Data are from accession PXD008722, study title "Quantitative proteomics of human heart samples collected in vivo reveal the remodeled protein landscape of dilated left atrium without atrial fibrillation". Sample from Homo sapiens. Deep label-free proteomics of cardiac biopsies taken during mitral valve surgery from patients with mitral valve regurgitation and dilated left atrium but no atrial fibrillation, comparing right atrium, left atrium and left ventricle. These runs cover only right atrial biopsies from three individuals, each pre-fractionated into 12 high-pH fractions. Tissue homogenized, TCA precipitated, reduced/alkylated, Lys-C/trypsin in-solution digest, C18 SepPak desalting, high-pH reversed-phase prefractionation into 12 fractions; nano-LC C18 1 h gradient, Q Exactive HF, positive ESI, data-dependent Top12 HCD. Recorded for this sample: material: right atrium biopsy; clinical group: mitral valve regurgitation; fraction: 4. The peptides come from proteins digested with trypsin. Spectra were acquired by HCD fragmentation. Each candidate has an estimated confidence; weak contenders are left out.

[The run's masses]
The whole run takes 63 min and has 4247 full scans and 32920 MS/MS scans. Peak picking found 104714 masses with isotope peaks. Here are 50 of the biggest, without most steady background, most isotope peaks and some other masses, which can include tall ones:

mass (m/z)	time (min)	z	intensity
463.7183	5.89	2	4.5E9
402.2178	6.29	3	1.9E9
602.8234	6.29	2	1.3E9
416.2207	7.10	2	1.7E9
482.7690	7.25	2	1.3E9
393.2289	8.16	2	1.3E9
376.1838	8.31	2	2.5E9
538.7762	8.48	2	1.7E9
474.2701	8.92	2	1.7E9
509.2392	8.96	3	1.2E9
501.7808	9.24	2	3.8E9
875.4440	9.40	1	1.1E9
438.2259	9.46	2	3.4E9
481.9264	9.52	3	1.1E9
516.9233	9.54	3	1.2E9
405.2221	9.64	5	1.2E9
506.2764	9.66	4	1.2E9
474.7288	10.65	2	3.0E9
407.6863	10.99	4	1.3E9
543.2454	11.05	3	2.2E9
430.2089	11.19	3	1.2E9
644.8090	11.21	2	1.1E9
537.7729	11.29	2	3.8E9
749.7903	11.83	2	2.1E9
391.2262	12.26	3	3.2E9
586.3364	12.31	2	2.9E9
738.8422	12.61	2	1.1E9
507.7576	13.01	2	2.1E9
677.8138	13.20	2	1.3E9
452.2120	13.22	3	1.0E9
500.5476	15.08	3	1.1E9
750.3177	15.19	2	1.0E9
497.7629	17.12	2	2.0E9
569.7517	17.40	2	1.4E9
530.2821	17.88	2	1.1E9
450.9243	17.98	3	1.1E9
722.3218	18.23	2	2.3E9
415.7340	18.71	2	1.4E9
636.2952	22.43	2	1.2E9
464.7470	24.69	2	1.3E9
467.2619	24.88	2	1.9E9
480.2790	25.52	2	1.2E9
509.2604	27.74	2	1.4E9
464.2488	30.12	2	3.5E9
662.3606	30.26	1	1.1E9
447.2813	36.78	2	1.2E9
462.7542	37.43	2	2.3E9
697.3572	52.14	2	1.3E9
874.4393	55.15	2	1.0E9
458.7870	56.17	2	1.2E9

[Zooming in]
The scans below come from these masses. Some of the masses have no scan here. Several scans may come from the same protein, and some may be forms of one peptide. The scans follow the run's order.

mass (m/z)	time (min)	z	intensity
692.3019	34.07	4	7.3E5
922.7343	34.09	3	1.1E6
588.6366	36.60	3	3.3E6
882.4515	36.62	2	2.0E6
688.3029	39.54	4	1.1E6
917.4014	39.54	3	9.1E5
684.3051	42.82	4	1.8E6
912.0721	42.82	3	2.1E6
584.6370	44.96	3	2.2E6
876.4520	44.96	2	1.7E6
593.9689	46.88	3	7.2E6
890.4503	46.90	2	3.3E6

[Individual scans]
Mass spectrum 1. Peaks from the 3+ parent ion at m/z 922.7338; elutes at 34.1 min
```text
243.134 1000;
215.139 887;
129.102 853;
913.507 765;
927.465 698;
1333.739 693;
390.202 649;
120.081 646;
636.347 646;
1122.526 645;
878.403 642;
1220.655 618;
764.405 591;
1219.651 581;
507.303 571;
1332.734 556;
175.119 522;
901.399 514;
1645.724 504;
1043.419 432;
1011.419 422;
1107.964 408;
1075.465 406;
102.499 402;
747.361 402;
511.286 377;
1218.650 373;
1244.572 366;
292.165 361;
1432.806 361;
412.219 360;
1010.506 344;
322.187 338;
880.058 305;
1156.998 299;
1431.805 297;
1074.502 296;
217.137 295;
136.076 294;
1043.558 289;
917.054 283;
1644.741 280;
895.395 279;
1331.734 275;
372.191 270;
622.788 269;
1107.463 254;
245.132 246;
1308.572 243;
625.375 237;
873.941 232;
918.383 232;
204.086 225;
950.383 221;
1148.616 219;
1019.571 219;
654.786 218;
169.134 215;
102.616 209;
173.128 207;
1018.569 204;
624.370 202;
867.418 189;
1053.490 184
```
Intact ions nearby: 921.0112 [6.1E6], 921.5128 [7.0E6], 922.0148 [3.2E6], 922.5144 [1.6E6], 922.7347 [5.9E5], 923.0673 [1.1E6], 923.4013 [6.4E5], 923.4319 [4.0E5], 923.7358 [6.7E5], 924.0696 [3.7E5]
Peaks accounted for: 175.12 -> y1 +R; 322.19 -> y2 +F; 507.30 -> y4 +GK; 636.35 -> y5 +E; 764.41 -> y6 +Q; 927.47 -> y7 +Y; 1074.50 -> y8 +M[+15.9949]; 1308.57 -> y10 +SM[+15.9949]; 654.79 -> y10^2+; 950.38 -> y16^2+; 1043.42 -> y18^2+ +AD; 1107.46 -> y19^2+ +K; 243.13 -> b2 +EL; 390.20 -> b3 +F; 867.42 -> b7; 1053.49 -> b9 +GE; 1010.51 -> y8-CH4SO; 1244.57 -> y10-CH4SO; 622.79 -> y10-CH4SO^2+; 918.38 -> y16-CH4SO^2+; 1011.42 -> y18-CH4SO^2+; 1075.47 -> y19-CH4SO^2+; 372.19 -> b3-H2O; 215.14 -> a2; 901.40 -> parent-CH4SO^3+; 917.05 -> parent-NH3^3+; 120.08 -> imm(F); 136.08 -> imm(Y); 1107.96 -> y19^2+ isotope
Likeliest peptide: ELFYKADGESC[+57.0215]SASM[+15.9949]M[+15.9949]YQEGKFR
ID confidence: 0.99
Close rivals: -
Protein: Antithrombin-III (SERPINC1, P01008)

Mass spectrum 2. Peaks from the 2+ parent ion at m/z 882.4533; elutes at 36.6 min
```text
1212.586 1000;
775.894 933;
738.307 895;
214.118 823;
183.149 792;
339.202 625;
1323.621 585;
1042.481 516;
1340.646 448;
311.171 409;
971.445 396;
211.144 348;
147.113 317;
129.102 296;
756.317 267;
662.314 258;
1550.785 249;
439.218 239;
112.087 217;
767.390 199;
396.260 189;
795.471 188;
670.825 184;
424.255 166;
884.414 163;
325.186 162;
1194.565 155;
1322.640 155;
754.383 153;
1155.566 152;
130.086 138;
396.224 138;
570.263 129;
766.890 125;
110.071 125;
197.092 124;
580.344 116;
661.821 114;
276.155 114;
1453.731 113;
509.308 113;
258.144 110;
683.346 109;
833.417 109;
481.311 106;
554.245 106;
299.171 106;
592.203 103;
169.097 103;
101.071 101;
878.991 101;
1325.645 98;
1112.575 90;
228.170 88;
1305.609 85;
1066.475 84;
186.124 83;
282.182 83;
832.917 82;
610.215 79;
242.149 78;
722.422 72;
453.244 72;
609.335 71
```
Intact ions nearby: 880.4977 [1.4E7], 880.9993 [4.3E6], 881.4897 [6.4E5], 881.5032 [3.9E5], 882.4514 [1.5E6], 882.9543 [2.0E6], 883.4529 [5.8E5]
Peaks accounted for: 147.11 -> y1 +K; 276.16 -> y2 +E; 439.22 -> y3 +Y; 554.25 -> y4 +D; 756.32 -> y5 +W[+15.9949]; 884.41 -> y6 +K; 971.45 -> y7 +S; 1042.48 -> y8 +A; 1155.57 -> y9 +L; 1212.59 -> y10 +G; 1340.65 -> y11 +Q; 670.83 -> y11^2+; 1453.73 -> y12 +I; 1550.79 -> y13 +P; 775.89 -> y13^2+; 832.92 -> y14^2+ +N; 214.12 -> b2 +VN; 311.17 -> b3 +P; 424.26 -> b4 +I; 609.34 -> b6 +QG; 722.42 -> b7 +L; 129.10 -> y1-H2O; 130.09 -> y1-NH3; 258.14 -> y2-H2O; 738.31 -> y5-H2O; 1322.64 -> y11-H2O; 1323.62 -> y11-NH3; 661.82 -> y11-H2O^2+; 662.31 -> y11-NH3^2+; 766.89 -> y13-H2O^2+; 197.09 -> b2-NH3; 186.12 -> a2; 396.26 -> a4; 183.15 -> internal-PI-CO; 211.14 -> internal-PI; 242.15 -> internal-IQ; 299.17 -> internal-IQG; 325.19 -> internal-NPI; 339.20 -> internal-PIQ; 396.22 -> internal-PIQG; 453.24 -> internal-NPIQ; 509.31 -> internal-PIQGL; 580.34 -> internal-PIQGLA; 610.22 -> internal-W[+15.9949]DYE; 101.07 -> imm(Q); 767.39 -> y13-H2O^2+ isotope; 833.42 -> y14^2+ isotope
Likeliest peptide: VNPIQGLASKW[+15.9949]DYEK
ID confidence: 0.90
Close rivals: -
Protein: Cytochrome c oxidase subunit 4 isoform 1, mitochondrial (COX4I1, P13073)

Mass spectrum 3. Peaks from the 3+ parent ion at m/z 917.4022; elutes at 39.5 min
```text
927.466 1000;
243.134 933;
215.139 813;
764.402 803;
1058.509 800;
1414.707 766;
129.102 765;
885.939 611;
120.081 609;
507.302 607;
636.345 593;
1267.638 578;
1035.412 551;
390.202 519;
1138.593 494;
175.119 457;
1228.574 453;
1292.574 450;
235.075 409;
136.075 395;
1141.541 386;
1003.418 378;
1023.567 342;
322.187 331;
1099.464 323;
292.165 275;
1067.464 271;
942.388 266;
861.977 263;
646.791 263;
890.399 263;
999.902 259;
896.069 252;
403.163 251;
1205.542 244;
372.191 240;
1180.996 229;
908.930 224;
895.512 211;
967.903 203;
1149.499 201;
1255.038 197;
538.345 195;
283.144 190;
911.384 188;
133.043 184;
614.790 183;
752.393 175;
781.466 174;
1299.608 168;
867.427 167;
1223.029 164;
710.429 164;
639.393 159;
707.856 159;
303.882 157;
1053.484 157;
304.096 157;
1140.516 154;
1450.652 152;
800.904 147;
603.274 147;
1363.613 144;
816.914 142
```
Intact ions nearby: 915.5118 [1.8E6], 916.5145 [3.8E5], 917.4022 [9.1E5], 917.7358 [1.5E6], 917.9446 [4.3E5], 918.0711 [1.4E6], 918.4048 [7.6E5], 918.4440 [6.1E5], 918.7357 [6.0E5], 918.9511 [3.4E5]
Compared with scan 1, this peptide measures about 15.99 Da lighter. The peaks in common include that scan's b7, b9, y1, y2, y4, y5, y6 and y7. Shifted by that mass, divided by the ion's charge: scan 1's y8 to 1058.51, y10 to 1292.57, y10^2+ to 646.79, y16^2+ to 942.39, y18^2+ to 1035.41.
Peaks accounted for: 175.12 -> y1 +R; 322.19 -> y2 +F; 507.30 -> y4 +GK; 636.35 -> y5 +E; 764.40 -> y6 +Q; 927.47 -> y7 +Y; 1058.51 -> y8 +M; 1205.54 -> y9 +M[+15.9949]; 603.27 -> y9^2+; 1292.57 -> y10 +S; 646.79 -> y10^2+; 1363.61 -> y11 +A; 1450.65 -> y12 +S; 942.39 -> y16^2+; 999.90 -> y17^2+ +D; 1035.41 -> y18^2+ +A; 1099.46 -> y19^2+ +K; 1181.00 -> y20^2+ +Y; 243.13 -> b2 +EL; 390.20 -> b3 +F; 752.39 -> b6 +YKA; 867.43 -> b7 +D; 1053.48 -> b9 +GE; 1140.52 -> b10 +S; 1141.54 -> y9-CH4SO; 1228.57 -> y10-CH4SO; 614.79 -> y10-CH4SO^2+; 1299.61 -> y11-CH4SO; 967.90 -> y17-CH4SO^2+; 1003.42 -> y18-CH4SO^2+; 1067.46 -> y19-CH4SO^2+; 372.19 -> b3-H2O; 215.14 -> a2; 896.07 -> parent-CH4SO^3+; 292.17 -> internal-YK; 120.08 -> imm(F); 133.04 -> imm(C(cam)); 136.08 -> imm(Y)
Likeliest peptide: ELFYKADGESC[+57.0215]SASM[+15.9949]MYQEGKFR
ID confidence: 0.90
Close rivals: ELFYKADGESC[+57.0215]SASMM[+15.9949]YQEGKFR (confidence 0.05)
Protein: Antithrombin-III (SERPINC1, P01008)
Another precursor seems to contribute: M[+15.9949]SSVFEDQNAATHLIR, 2+, precursor 917.94. Ions: 235.08 -> b2; 538.35 -> y4; 639.39 -> y5; 710.43 -> y6; 781.47 -> y7; 895.51 -> y8; 1023.57 -> y9; 1138.59 -> y10; 1267.64 -> y11; 1414.71 -> y12

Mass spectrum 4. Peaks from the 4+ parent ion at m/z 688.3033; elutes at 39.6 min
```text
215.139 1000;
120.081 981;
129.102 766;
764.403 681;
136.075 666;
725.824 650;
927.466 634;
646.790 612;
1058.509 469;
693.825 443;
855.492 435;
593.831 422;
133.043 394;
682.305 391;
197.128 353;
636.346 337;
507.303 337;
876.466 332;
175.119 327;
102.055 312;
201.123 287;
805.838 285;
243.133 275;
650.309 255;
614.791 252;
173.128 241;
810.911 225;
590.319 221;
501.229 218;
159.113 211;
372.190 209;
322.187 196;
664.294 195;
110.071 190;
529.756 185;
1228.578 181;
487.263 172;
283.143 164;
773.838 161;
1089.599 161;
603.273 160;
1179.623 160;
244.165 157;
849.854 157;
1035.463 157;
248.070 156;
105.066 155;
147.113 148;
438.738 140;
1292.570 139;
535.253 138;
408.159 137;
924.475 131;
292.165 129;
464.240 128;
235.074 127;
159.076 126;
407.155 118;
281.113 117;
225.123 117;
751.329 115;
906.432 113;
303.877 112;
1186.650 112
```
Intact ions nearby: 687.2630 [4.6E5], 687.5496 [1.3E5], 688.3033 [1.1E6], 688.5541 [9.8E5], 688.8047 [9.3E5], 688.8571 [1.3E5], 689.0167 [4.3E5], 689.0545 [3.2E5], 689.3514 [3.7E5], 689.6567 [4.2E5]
The same neutral mass as scan 3, in a different charge state and at about the same time. Recurring here: scan 3's y4, y5, y6, y7, y8, y9^2+, y10 and y10^2+.
Peaks accounted for: 175.12 -> y1 +R; 322.19 -> y2 +F; 507.30 -> y4 +GK; 636.35 -> y5 +E; 764.40 -> y6 +Q; 927.47 -> y7 +Y; 464.24 -> y7^2+; 1058.51 -> y8 +M; 529.76 -> y8^2+; 603.27 -> y9^2+ +M[+15.9949]; 1292.57 -> y10 +S; 646.79 -> y10^2+; 682.31 -> y11^2+ +A; 725.82 -> y12^2+ +S; 805.84 -> y13^2+ +C[+57.0215]; 243.13 -> b2 +EL; 1228.58 -> y10-CH4SO; 614.79 -> y10-CH4SO^2+; 650.31 -> y11-CH4SO^2+; 693.83 -> y12-CH4SO^2+; 773.84 -> y13-CH4SO^2+; 225.12 -> b2-H2O; 372.19 -> b3-H2O; 535.25 -> b4-H2O; 906.43 -> b8-H2O; 102.06 -> a1; 215.14 -> a2; 159.08 -> internal-SA; 235.07 -> internal-SM[+15.9949]; 248.07 -> internal-SC[+57.0215]; 292.17 -> internal-YK; 120.08 -> imm(F); 133.04 -> imm(C(cam)); 136.08 -> imm(Y)
Likeliest peptide: ELFYKADGESC[+57.0215]SASM[+15.9949]MYQEGKFR
ID confidence: 0.98
Close rivals: -
Protein: Antithrombin-III (SERPINC1, P01008)

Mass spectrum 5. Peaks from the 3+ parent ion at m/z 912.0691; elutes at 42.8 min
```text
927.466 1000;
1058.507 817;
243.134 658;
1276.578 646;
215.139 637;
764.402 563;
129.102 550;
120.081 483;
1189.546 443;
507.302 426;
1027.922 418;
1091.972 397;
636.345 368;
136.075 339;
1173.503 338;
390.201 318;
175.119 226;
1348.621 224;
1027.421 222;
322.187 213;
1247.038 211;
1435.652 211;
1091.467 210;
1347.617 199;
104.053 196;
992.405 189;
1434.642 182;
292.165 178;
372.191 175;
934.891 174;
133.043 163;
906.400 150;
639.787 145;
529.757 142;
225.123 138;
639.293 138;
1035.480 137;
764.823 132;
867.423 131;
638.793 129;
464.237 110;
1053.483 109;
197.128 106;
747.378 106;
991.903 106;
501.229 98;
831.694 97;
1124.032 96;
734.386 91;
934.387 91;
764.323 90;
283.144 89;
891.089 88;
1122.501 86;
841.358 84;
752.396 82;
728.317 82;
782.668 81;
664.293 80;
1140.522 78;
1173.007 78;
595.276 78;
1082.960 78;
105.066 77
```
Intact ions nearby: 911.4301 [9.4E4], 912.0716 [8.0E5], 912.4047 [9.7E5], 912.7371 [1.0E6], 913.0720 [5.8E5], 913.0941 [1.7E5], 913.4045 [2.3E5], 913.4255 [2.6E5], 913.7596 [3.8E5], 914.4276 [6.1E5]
Compared with scan 4, this peptide measures about 16.00 Da lighter. The peaks in common include scan 4's y2, y4, y5, y6, y7, y7^2+, y8 and y8^2+. Shifted by that mass, divided by the ion's charge: scan 4's y9^2+ to 595.28, y10 to 1276.58, y10^2+ to 638.79.
Peaks accounted for: 175.12 -> y1 +R; 322.19 -> y2 +F; 507.30 -> y4 +GK; 636.35 -> y5 +E; 764.40 -> y6 +Q; 927.47 -> y7 +Y; 464.24 -> y7^2+; 1058.51 -> y8 +M; 529.76 -> y8^2+; 1189.55 -> y9 +M; 595.28 -> y9^2+; 1276.58 -> y10 +S; 638.79 -> y10^2+; 1347.62 -> y11 +A; 1434.64 -> y12 +S; 841.36 -> y14^2+ +SC[+57.0215]; 934.39 -> y16^2+ +GE; 991.90 -> y17^2+ +D; 1027.42 -> y18^2+ +A; 1091.47 -> y19^2+ +K; 1173.01 -> y20^2+ +Y; 243.13 -> b2 +EL; 390.20 -> b3 +F; 752.40 -> b6 +YKA; 867.42 -> b7 +D; 1053.48 -> b9 +GE; 1140.52 -> b10 +S; 747.38 -> y6-NH3; 1082.96 -> y19-NH3^2+; 225.12 -> b2-H2O; 372.19 -> b3-H2O; 734.39 -> b6-H2O; 1035.48 -> b9-H2O; 1122.50 -> b10-H2O; 764.32 -> b14-H2O^2+; 215.14 -> a2; 906.40 -> parent-NH3^3+; 292.17 -> internal-YK; 104.05 -> imm(M); 120.08 -> imm(F); 133.04 -> imm(C(cam)); 136.08 -> imm(Y); 639.29 -> y10^2+ isotope; 764.82 -> b14-H2O^2+ isotope; 934.89 -> y16^2+ isotope; 992.41 -> y17^2+ isotope; 1027.92 -> y18^2+ isotope; 1091.97 -> y19^2+ isotope; 1348.62 -> y11 isotope; 1435.65 -> y12 isotope
Likeliest peptide: ELFYKADGESC[+57.0215]SASMMYQEGKFR
ID confidence: 0.99
Close rivals: -
Protein: Antithrombin-III (SERPINC1, P01008)

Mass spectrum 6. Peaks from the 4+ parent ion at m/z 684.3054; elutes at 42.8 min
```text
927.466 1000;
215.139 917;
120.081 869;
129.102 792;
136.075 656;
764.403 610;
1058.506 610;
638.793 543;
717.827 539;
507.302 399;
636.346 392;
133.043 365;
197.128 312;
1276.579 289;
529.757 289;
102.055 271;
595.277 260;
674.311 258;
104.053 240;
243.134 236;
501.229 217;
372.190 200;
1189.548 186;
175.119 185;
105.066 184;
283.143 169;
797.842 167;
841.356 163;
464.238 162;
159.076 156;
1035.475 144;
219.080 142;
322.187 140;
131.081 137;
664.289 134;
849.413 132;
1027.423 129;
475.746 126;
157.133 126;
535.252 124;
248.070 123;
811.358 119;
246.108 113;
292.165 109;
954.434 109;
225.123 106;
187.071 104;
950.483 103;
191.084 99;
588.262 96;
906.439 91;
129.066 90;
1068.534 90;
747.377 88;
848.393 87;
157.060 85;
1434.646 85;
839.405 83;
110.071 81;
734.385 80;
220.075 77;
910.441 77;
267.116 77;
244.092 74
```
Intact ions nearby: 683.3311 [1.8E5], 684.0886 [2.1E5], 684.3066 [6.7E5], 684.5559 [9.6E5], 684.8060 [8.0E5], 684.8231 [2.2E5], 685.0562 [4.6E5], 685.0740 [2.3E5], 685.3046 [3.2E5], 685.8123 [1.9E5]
Same neutral mass as scan 5, in a different charge state and at about the same time. Recurring here: scan 5's y8^2+, y9, y9^2+, y10, y10^2+, y12, y14^2+ and y18^2+.
Peaks accounted for: 175.12 -> y1 +R; 322.19 -> y2 +F; 507.30 -> y4 +GK; 636.35 -> y5 +E; 764.40 -> y6 +Q; 927.47 -> y7 +Y; 464.24 -> y7^2+; 1058.51 -> y8 +M; 529.76 -> y8^2+; 1189.55 -> y9 +M; 595.28 -> y9^2+; 1276.58 -> y10 +S; 638.79 -> y10^2+; 674.31 -> y11^2+ +A; 1434.65 -> y12 +S; 717.83 -> y12^2+; 797.84 -> y13^2+ +C[+57.0215]; 841.36 -> y14^2+ +S; 1027.42 -> y18^2+; 243.13 -> b2 +EL; 747.38 -> y6-NH3; 910.44 -> y7-NH3; 225.12 -> b2-H2O; 372.19 -> b3-H2O; 535.25 -> b4-H2O; 734.39 -> b6-H2O; 849.41 -> b7-H2O; 906.44 -> b8-H2O; 1035.48 -> b9-H2O; 102.06 -> a1; 215.14 -> a2; 131.08 -> internal-SA-CO; 159.08 -> internal-SA; 187.07 -> internal-AD; 191.08 -> internal-SM-CO; 219.08 -> internal-SM; 220.08 -> internal-SC[+57.0215]-CO; 244.09 -> internal-ADG; 246.11 -> internal-SAS; 248.07 -> internal-SC[+57.0215]; 292.17 -> internal-YK; 104.05 -> imm(M); 120.08 -> imm(F); 133.04 -> imm(C(cam)); 136.08 -> imm(Y)
Likeliest peptide: ELFYKADGESC[+57.0215]SASMMYQEGKFR
ID confidence: 0.99
Close rivals: -
Protein: Antithrombin-III (SERPINC1, P01008)

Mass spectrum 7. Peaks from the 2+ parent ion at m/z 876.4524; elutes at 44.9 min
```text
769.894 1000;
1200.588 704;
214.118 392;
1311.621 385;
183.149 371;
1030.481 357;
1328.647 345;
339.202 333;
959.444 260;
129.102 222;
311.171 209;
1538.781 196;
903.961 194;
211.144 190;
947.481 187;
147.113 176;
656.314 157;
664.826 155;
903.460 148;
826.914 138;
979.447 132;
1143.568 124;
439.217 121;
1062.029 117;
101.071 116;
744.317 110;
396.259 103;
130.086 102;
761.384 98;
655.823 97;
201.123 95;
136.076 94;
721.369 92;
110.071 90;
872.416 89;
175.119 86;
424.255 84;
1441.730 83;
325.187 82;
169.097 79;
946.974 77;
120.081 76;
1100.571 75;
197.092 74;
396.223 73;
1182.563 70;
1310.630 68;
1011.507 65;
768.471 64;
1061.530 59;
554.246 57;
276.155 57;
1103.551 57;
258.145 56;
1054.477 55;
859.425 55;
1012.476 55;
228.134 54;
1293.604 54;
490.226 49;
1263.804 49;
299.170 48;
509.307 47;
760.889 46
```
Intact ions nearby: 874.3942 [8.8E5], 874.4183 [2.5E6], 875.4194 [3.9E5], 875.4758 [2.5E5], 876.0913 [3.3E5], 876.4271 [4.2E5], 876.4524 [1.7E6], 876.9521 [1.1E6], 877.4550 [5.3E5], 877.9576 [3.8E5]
Compared with scan 2, this peptide measures about 12.00 Da lighter. Shared peaks include that scan's b2, b3, b4, y1, y2, y3 and y4. Moved by the same mass: that scan's y5 to 744.32, y6 to 872.42, y7 to 959.44, y8 to 1030.48, y9 to 1143.57.
Peaks accounted for: 147.11 -> y1 +K; 276.16 -> y2 +E; 439.22 -> y3 +Y; 554.25 -> y4 +D; 744.32 -> y5 +W[+3.9949]; 872.42 -> y6 +K; 959.44 -> y7 +S; 1030.48 -> y8 +A; 1143.57 -> y9 +L; 1200.59 -> y10 +G; 1328.65 -> y11 +Q; 664.83 -> y11^2+; 1441.73 -> y12 +I; 721.37 -> y12^2+; 1538.78 -> y13 +P; 769.89 -> y13^2+; 826.91 -> y14^2+ +N; 214.12 -> b2 +VN; 311.17 -> b3 +P; 424.26 -> b4 +I; 129.10 -> y1-H2O; 130.09 -> y1-NH3; 258.15 -> y2-H2O; 1012.48 -> y8-H2O; 1310.63 -> y11-H2O; 1311.62 -> y11-NH3; 655.82 -> y11-H2O^2+; 656.31 -> y11-NH3^2+; 760.89 -> y13-H2O^2+; 761.38 -> y13-NH3^2+; 197.09 -> b2-NH3; 396.26 -> a4; 183.15 -> internal-PI-CO; 211.14 -> internal-PI; 299.17 -> internal-IQG; 325.19 -> internal-NPI; 339.20 -> internal-PIQ; 396.22 -> internal-PIQG; 509.31 -> internal-PIQGL; 101.07 -> imm(Q); 136.08 -> imm(Y)
Likeliest peptide: VNPIQGLASKW[+3.9949]DYEK
ID confidence: 0.90
Close rivals: -
Protein: Cytochrome c oxidase subunit 4 isoform 1, mitochondrial (COX4I1, P13073)

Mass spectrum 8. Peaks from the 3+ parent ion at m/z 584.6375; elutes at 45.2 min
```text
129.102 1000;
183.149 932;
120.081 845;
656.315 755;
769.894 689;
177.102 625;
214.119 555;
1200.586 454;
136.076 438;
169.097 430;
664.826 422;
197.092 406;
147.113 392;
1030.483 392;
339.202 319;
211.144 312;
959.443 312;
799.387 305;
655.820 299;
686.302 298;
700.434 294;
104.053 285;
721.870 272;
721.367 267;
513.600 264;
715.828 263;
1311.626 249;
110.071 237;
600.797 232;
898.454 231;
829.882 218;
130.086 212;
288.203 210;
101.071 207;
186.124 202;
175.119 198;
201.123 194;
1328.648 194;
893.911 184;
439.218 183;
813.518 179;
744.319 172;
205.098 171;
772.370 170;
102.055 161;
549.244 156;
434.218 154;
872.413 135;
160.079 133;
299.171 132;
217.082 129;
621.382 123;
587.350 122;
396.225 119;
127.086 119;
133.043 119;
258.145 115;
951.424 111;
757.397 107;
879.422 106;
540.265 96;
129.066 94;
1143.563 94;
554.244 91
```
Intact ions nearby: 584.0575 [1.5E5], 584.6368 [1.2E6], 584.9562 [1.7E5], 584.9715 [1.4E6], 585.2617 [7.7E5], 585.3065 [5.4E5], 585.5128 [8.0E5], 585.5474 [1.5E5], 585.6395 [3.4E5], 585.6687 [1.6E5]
The same neutral mass as scan 7, at another charge and at about the same time. Recurring here: scan 7's y7, y8, y9, y10, y11, y11^2+, y12^2+ and y13^2+.
Peaks accounted for: 147.11 -> y1 +K; 439.22 -> y3 +YE; 554.24 -> y4 +D; 744.32 -> y5 +W[+3.9949]; 872.41 -> y6 +K; 959.44 -> y7 +S; 1030.48 -> y8 +A; 1143.56 -> y9 +L; 1200.59 -> y10 +G; 600.80 -> y10^2+; 1328.65 -> y11 +Q; 664.83 -> y11^2+; 721.37 -> y12^2+ +I; 769.89 -> y13^2+ +P; 513.60 -> y13^3+; 214.12 -> b2 +VN; 129.10 -> y1-H2O; 130.09 -> y1-NH3; 258.15 -> y2-H2O; 1311.63 -> y11-NH3; 655.82 -> y11-H2O^2+; 656.32 -> y11-NH3^2+; 197.09 -> b2-NH3; 186.12 -> a2; 183.15 -> internal-PI-CO; 211.14 -> internal-PI; 299.17 -> internal-IQG; 339.20 -> internal-PIQ; 396.23 -> internal-PIQG; 101.07 -> imm(Q); 102.06 -> imm(E); 136.08 -> imm(Y); 721.87 -> y12^2+ isotope
Likeliest peptide: VNPIQGLASKW[+3.9949]DYEK
ID confidence: 0.90
Close rivals: -
Protein: Cytochrome c oxidase subunit 4 isoform 1, mitochondrial (COX4I1, P13073)

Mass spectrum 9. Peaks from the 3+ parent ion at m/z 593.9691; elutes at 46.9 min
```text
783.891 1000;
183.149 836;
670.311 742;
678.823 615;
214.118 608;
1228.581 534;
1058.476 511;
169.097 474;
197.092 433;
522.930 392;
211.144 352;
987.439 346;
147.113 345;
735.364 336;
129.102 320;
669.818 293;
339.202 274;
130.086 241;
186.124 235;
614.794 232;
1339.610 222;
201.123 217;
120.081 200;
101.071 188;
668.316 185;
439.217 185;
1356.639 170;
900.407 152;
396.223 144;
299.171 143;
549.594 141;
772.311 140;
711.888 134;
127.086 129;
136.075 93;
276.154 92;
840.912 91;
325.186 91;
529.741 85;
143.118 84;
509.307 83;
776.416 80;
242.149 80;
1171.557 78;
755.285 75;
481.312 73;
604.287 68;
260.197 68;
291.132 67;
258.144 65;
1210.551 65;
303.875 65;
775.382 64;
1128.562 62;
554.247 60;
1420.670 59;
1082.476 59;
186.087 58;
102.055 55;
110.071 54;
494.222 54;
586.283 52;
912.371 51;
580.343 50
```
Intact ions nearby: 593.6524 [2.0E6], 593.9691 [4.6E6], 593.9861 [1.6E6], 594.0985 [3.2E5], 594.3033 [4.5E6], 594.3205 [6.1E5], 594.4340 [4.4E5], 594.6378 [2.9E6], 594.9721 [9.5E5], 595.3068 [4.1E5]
Against scan 2, the neutral mass is about 15.99 Da heavier. The peaks in common include scan 2's b2, y1, y2, y3 and y4. Moved by the same mass: scan 2's y5 to 772.31, y6 to 900.41, y7 to 987.44, y8 to 1058.48, y9 to 1171.56.
Peaks accounted for: 147.11 -> y1 +K; 276.15 -> y2 +E; 439.22 -> y3 +Y; 554.25 -> y4 +D; 772.31 -> y5 +W[+31.9898]; 900.41 -> y6 +K; 987.44 -> y7 +S; 494.22 -> y7^2+; 1058.48 -> y8 +A; 529.74 -> y8^2+; 1171.56 -> y9 +L; 586.28 -> y9^2+; 1228.58 -> y10 +G; 614.79 -> y10^2+; 1356.64 -> y11 +Q; 678.82 -> y11^2+; 735.36 -> y12^2+ +I; 783.89 -> y13^2+ +P; 522.93 -> y13^3+; 840.91 -> y14^2+ +N; 214.12 -> b2 +VN; 129.10 -> y1-H2O; 130.09 -> y1-NH3; 258.14 -> y2-H2O; 755.29 -> y5-NH3; 1339.61 -> y11-NH3; 669.82 -> y11-H2O^2+; 670.31 -> y11-NH3^2+; 775.38 -> y13-NH3^2+; 197.09 -> b2-NH3; 186.12 -> a2; 183.15 -> internal-PI-CO; 186.09 -> internal-QG; 211.14 -> internal-PI; 242.15 -> internal-IQ; 299.17 -> internal-IQG; 325.19 -> internal-NPI; 339.20 -> internal-PIQ; 396.22 -> internal-PIQG; 509.31 -> internal-PIQGL; 580.34 -> internal-PIQGLA; 101.07 -> imm(Q); 102.06 -> imm(E); 136.08 -> imm(Y)
Likeliest peptide: VNPIQGLASKW[+31.9898]DYEK
ID confidence: 0.90
Close rivals: -
Protein: Cytochrome c oxidase subunit 4 isoform 1, mitochondrial (COX4I1, P13073)

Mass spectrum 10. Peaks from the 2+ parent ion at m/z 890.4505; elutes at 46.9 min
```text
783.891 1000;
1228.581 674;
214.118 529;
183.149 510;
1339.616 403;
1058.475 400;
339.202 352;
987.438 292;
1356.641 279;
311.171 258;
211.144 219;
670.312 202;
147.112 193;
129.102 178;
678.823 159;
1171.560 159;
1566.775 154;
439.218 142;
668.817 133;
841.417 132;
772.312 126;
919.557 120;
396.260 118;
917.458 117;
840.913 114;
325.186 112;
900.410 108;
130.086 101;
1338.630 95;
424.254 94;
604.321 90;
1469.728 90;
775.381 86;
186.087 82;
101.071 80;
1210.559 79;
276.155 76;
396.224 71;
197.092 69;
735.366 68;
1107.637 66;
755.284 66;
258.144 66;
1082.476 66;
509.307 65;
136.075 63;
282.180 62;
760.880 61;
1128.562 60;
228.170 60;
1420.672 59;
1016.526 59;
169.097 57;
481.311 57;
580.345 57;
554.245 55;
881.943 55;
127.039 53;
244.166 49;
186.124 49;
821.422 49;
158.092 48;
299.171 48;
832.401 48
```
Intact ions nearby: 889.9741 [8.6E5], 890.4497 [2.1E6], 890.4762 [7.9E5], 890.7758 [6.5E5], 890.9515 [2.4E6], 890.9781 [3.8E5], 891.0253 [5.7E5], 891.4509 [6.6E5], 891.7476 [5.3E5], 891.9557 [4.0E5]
Same neutral mass as scan 9, in a different charge state and at about the same time. Shared peaks include that scan's y8, y9, y10, y11, y11^2+, y12^2+, y13^2+ and y14^2+.
Peaks accounted for: 147.11 -> y1 +K; 276.16 -> y2 +E; 439.22 -> y3 +Y; 554.25 -> y4 +D; 772.31 -> y5 +W[+31.9898]; 900.41 -> y6 +K; 987.44 -> y7 +S; 1058.48 -> y8 +A; 1171.56 -> y9 +L; 1228.58 -> y10 +G; 1356.64 -> y11 +Q; 678.82 -> y11^2+; 1469.73 -> y12 +I; 735.37 -> y12^2+; 1566.78 -> y13 +P; 783.89 -> y13^2+; 840.91 -> y14^2+ +N; 214.12 -> b2 +VN; 311.17 -> b3 +P; 424.25 -> b4 +I; 129.10 -> y1-H2O; 130.09 -> y1-NH3; 258.14 -> y2-H2O; 755.28 -> y5-NH3; 1338.63 -> y11-H2O; 1339.62 -> y11-NH3; 670.31 -> y11-NH3^2+; 775.38 -> y13-NH3^2+; 832.40 -> y14-NH3^2+; 197.09 -> b2-NH3; 186.12 -> a2; 396.26 -> a4; 158.09 -> internal-QG-CO; 183.15 -> internal-PI-CO; 186.09 -> internal-QG; 211.14 -> internal-PI; 299.17 -> internal-IQG; 325.19 -> internal-NPI; 339.20 -> internal-PIQ; 396.22 -> internal-PIQG; 509.31 -> internal-PIQGL; 580.35 -> internal-PIQGLA; 101.07 -> imm(Q); 136.08 -> imm(Y); 841.42 -> y14^2+ isotope
Likeliest peptide: VNPIQGLASKW[+31.9898]DYEK
ID confidence: 0.90
Close rivals: -
Protein: Cytochrome c oxidase subunit 4 isoform 1, mitochondrial (COX4I1, P13073)

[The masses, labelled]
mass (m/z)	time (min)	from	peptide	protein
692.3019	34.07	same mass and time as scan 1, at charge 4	ELFYKADGESC[+57.0215]SASM[+15.9949]M[+15.9949]YQEGKFR	SERPINC1
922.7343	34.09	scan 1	ELFYKADGESC[+57.0215]SASM[+15.9949]M[+15.9949]YQEGKFR	SERPINC1
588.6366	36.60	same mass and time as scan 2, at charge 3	VNPIQGLASKW[+15.9949]DYEK	COX4I1
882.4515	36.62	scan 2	VNPIQGLASKW[+15.9949]DYEK	COX4I1
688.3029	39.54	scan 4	ELFYKADGESC[+57.0215]SASM[+15.9949]MYQEGKFR	SERPINC1
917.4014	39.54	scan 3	ELFYKADGESC[+57.0215]SASM[+15.9949]MYQEGKFR (site uncertain)	SERPINC1
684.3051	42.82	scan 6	ELFYKADGESC[+57.0215]SASMMYQEGKFR	SERPINC1
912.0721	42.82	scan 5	ELFYKADGESC[+57.0215]SASMMYQEGKFR	SERPINC1
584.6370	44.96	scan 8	VNPIQGLASKW[+3.9949]DYEK	COX4I1
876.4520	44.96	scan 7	VNPIQGLASKW[+3.9949]DYEK	COX4I1
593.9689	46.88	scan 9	VNPIQGLASKW[+31.9898]DYEK	COX4I1
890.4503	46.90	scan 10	VNPIQGLASKW[+31.9898]DYEK	COX4I1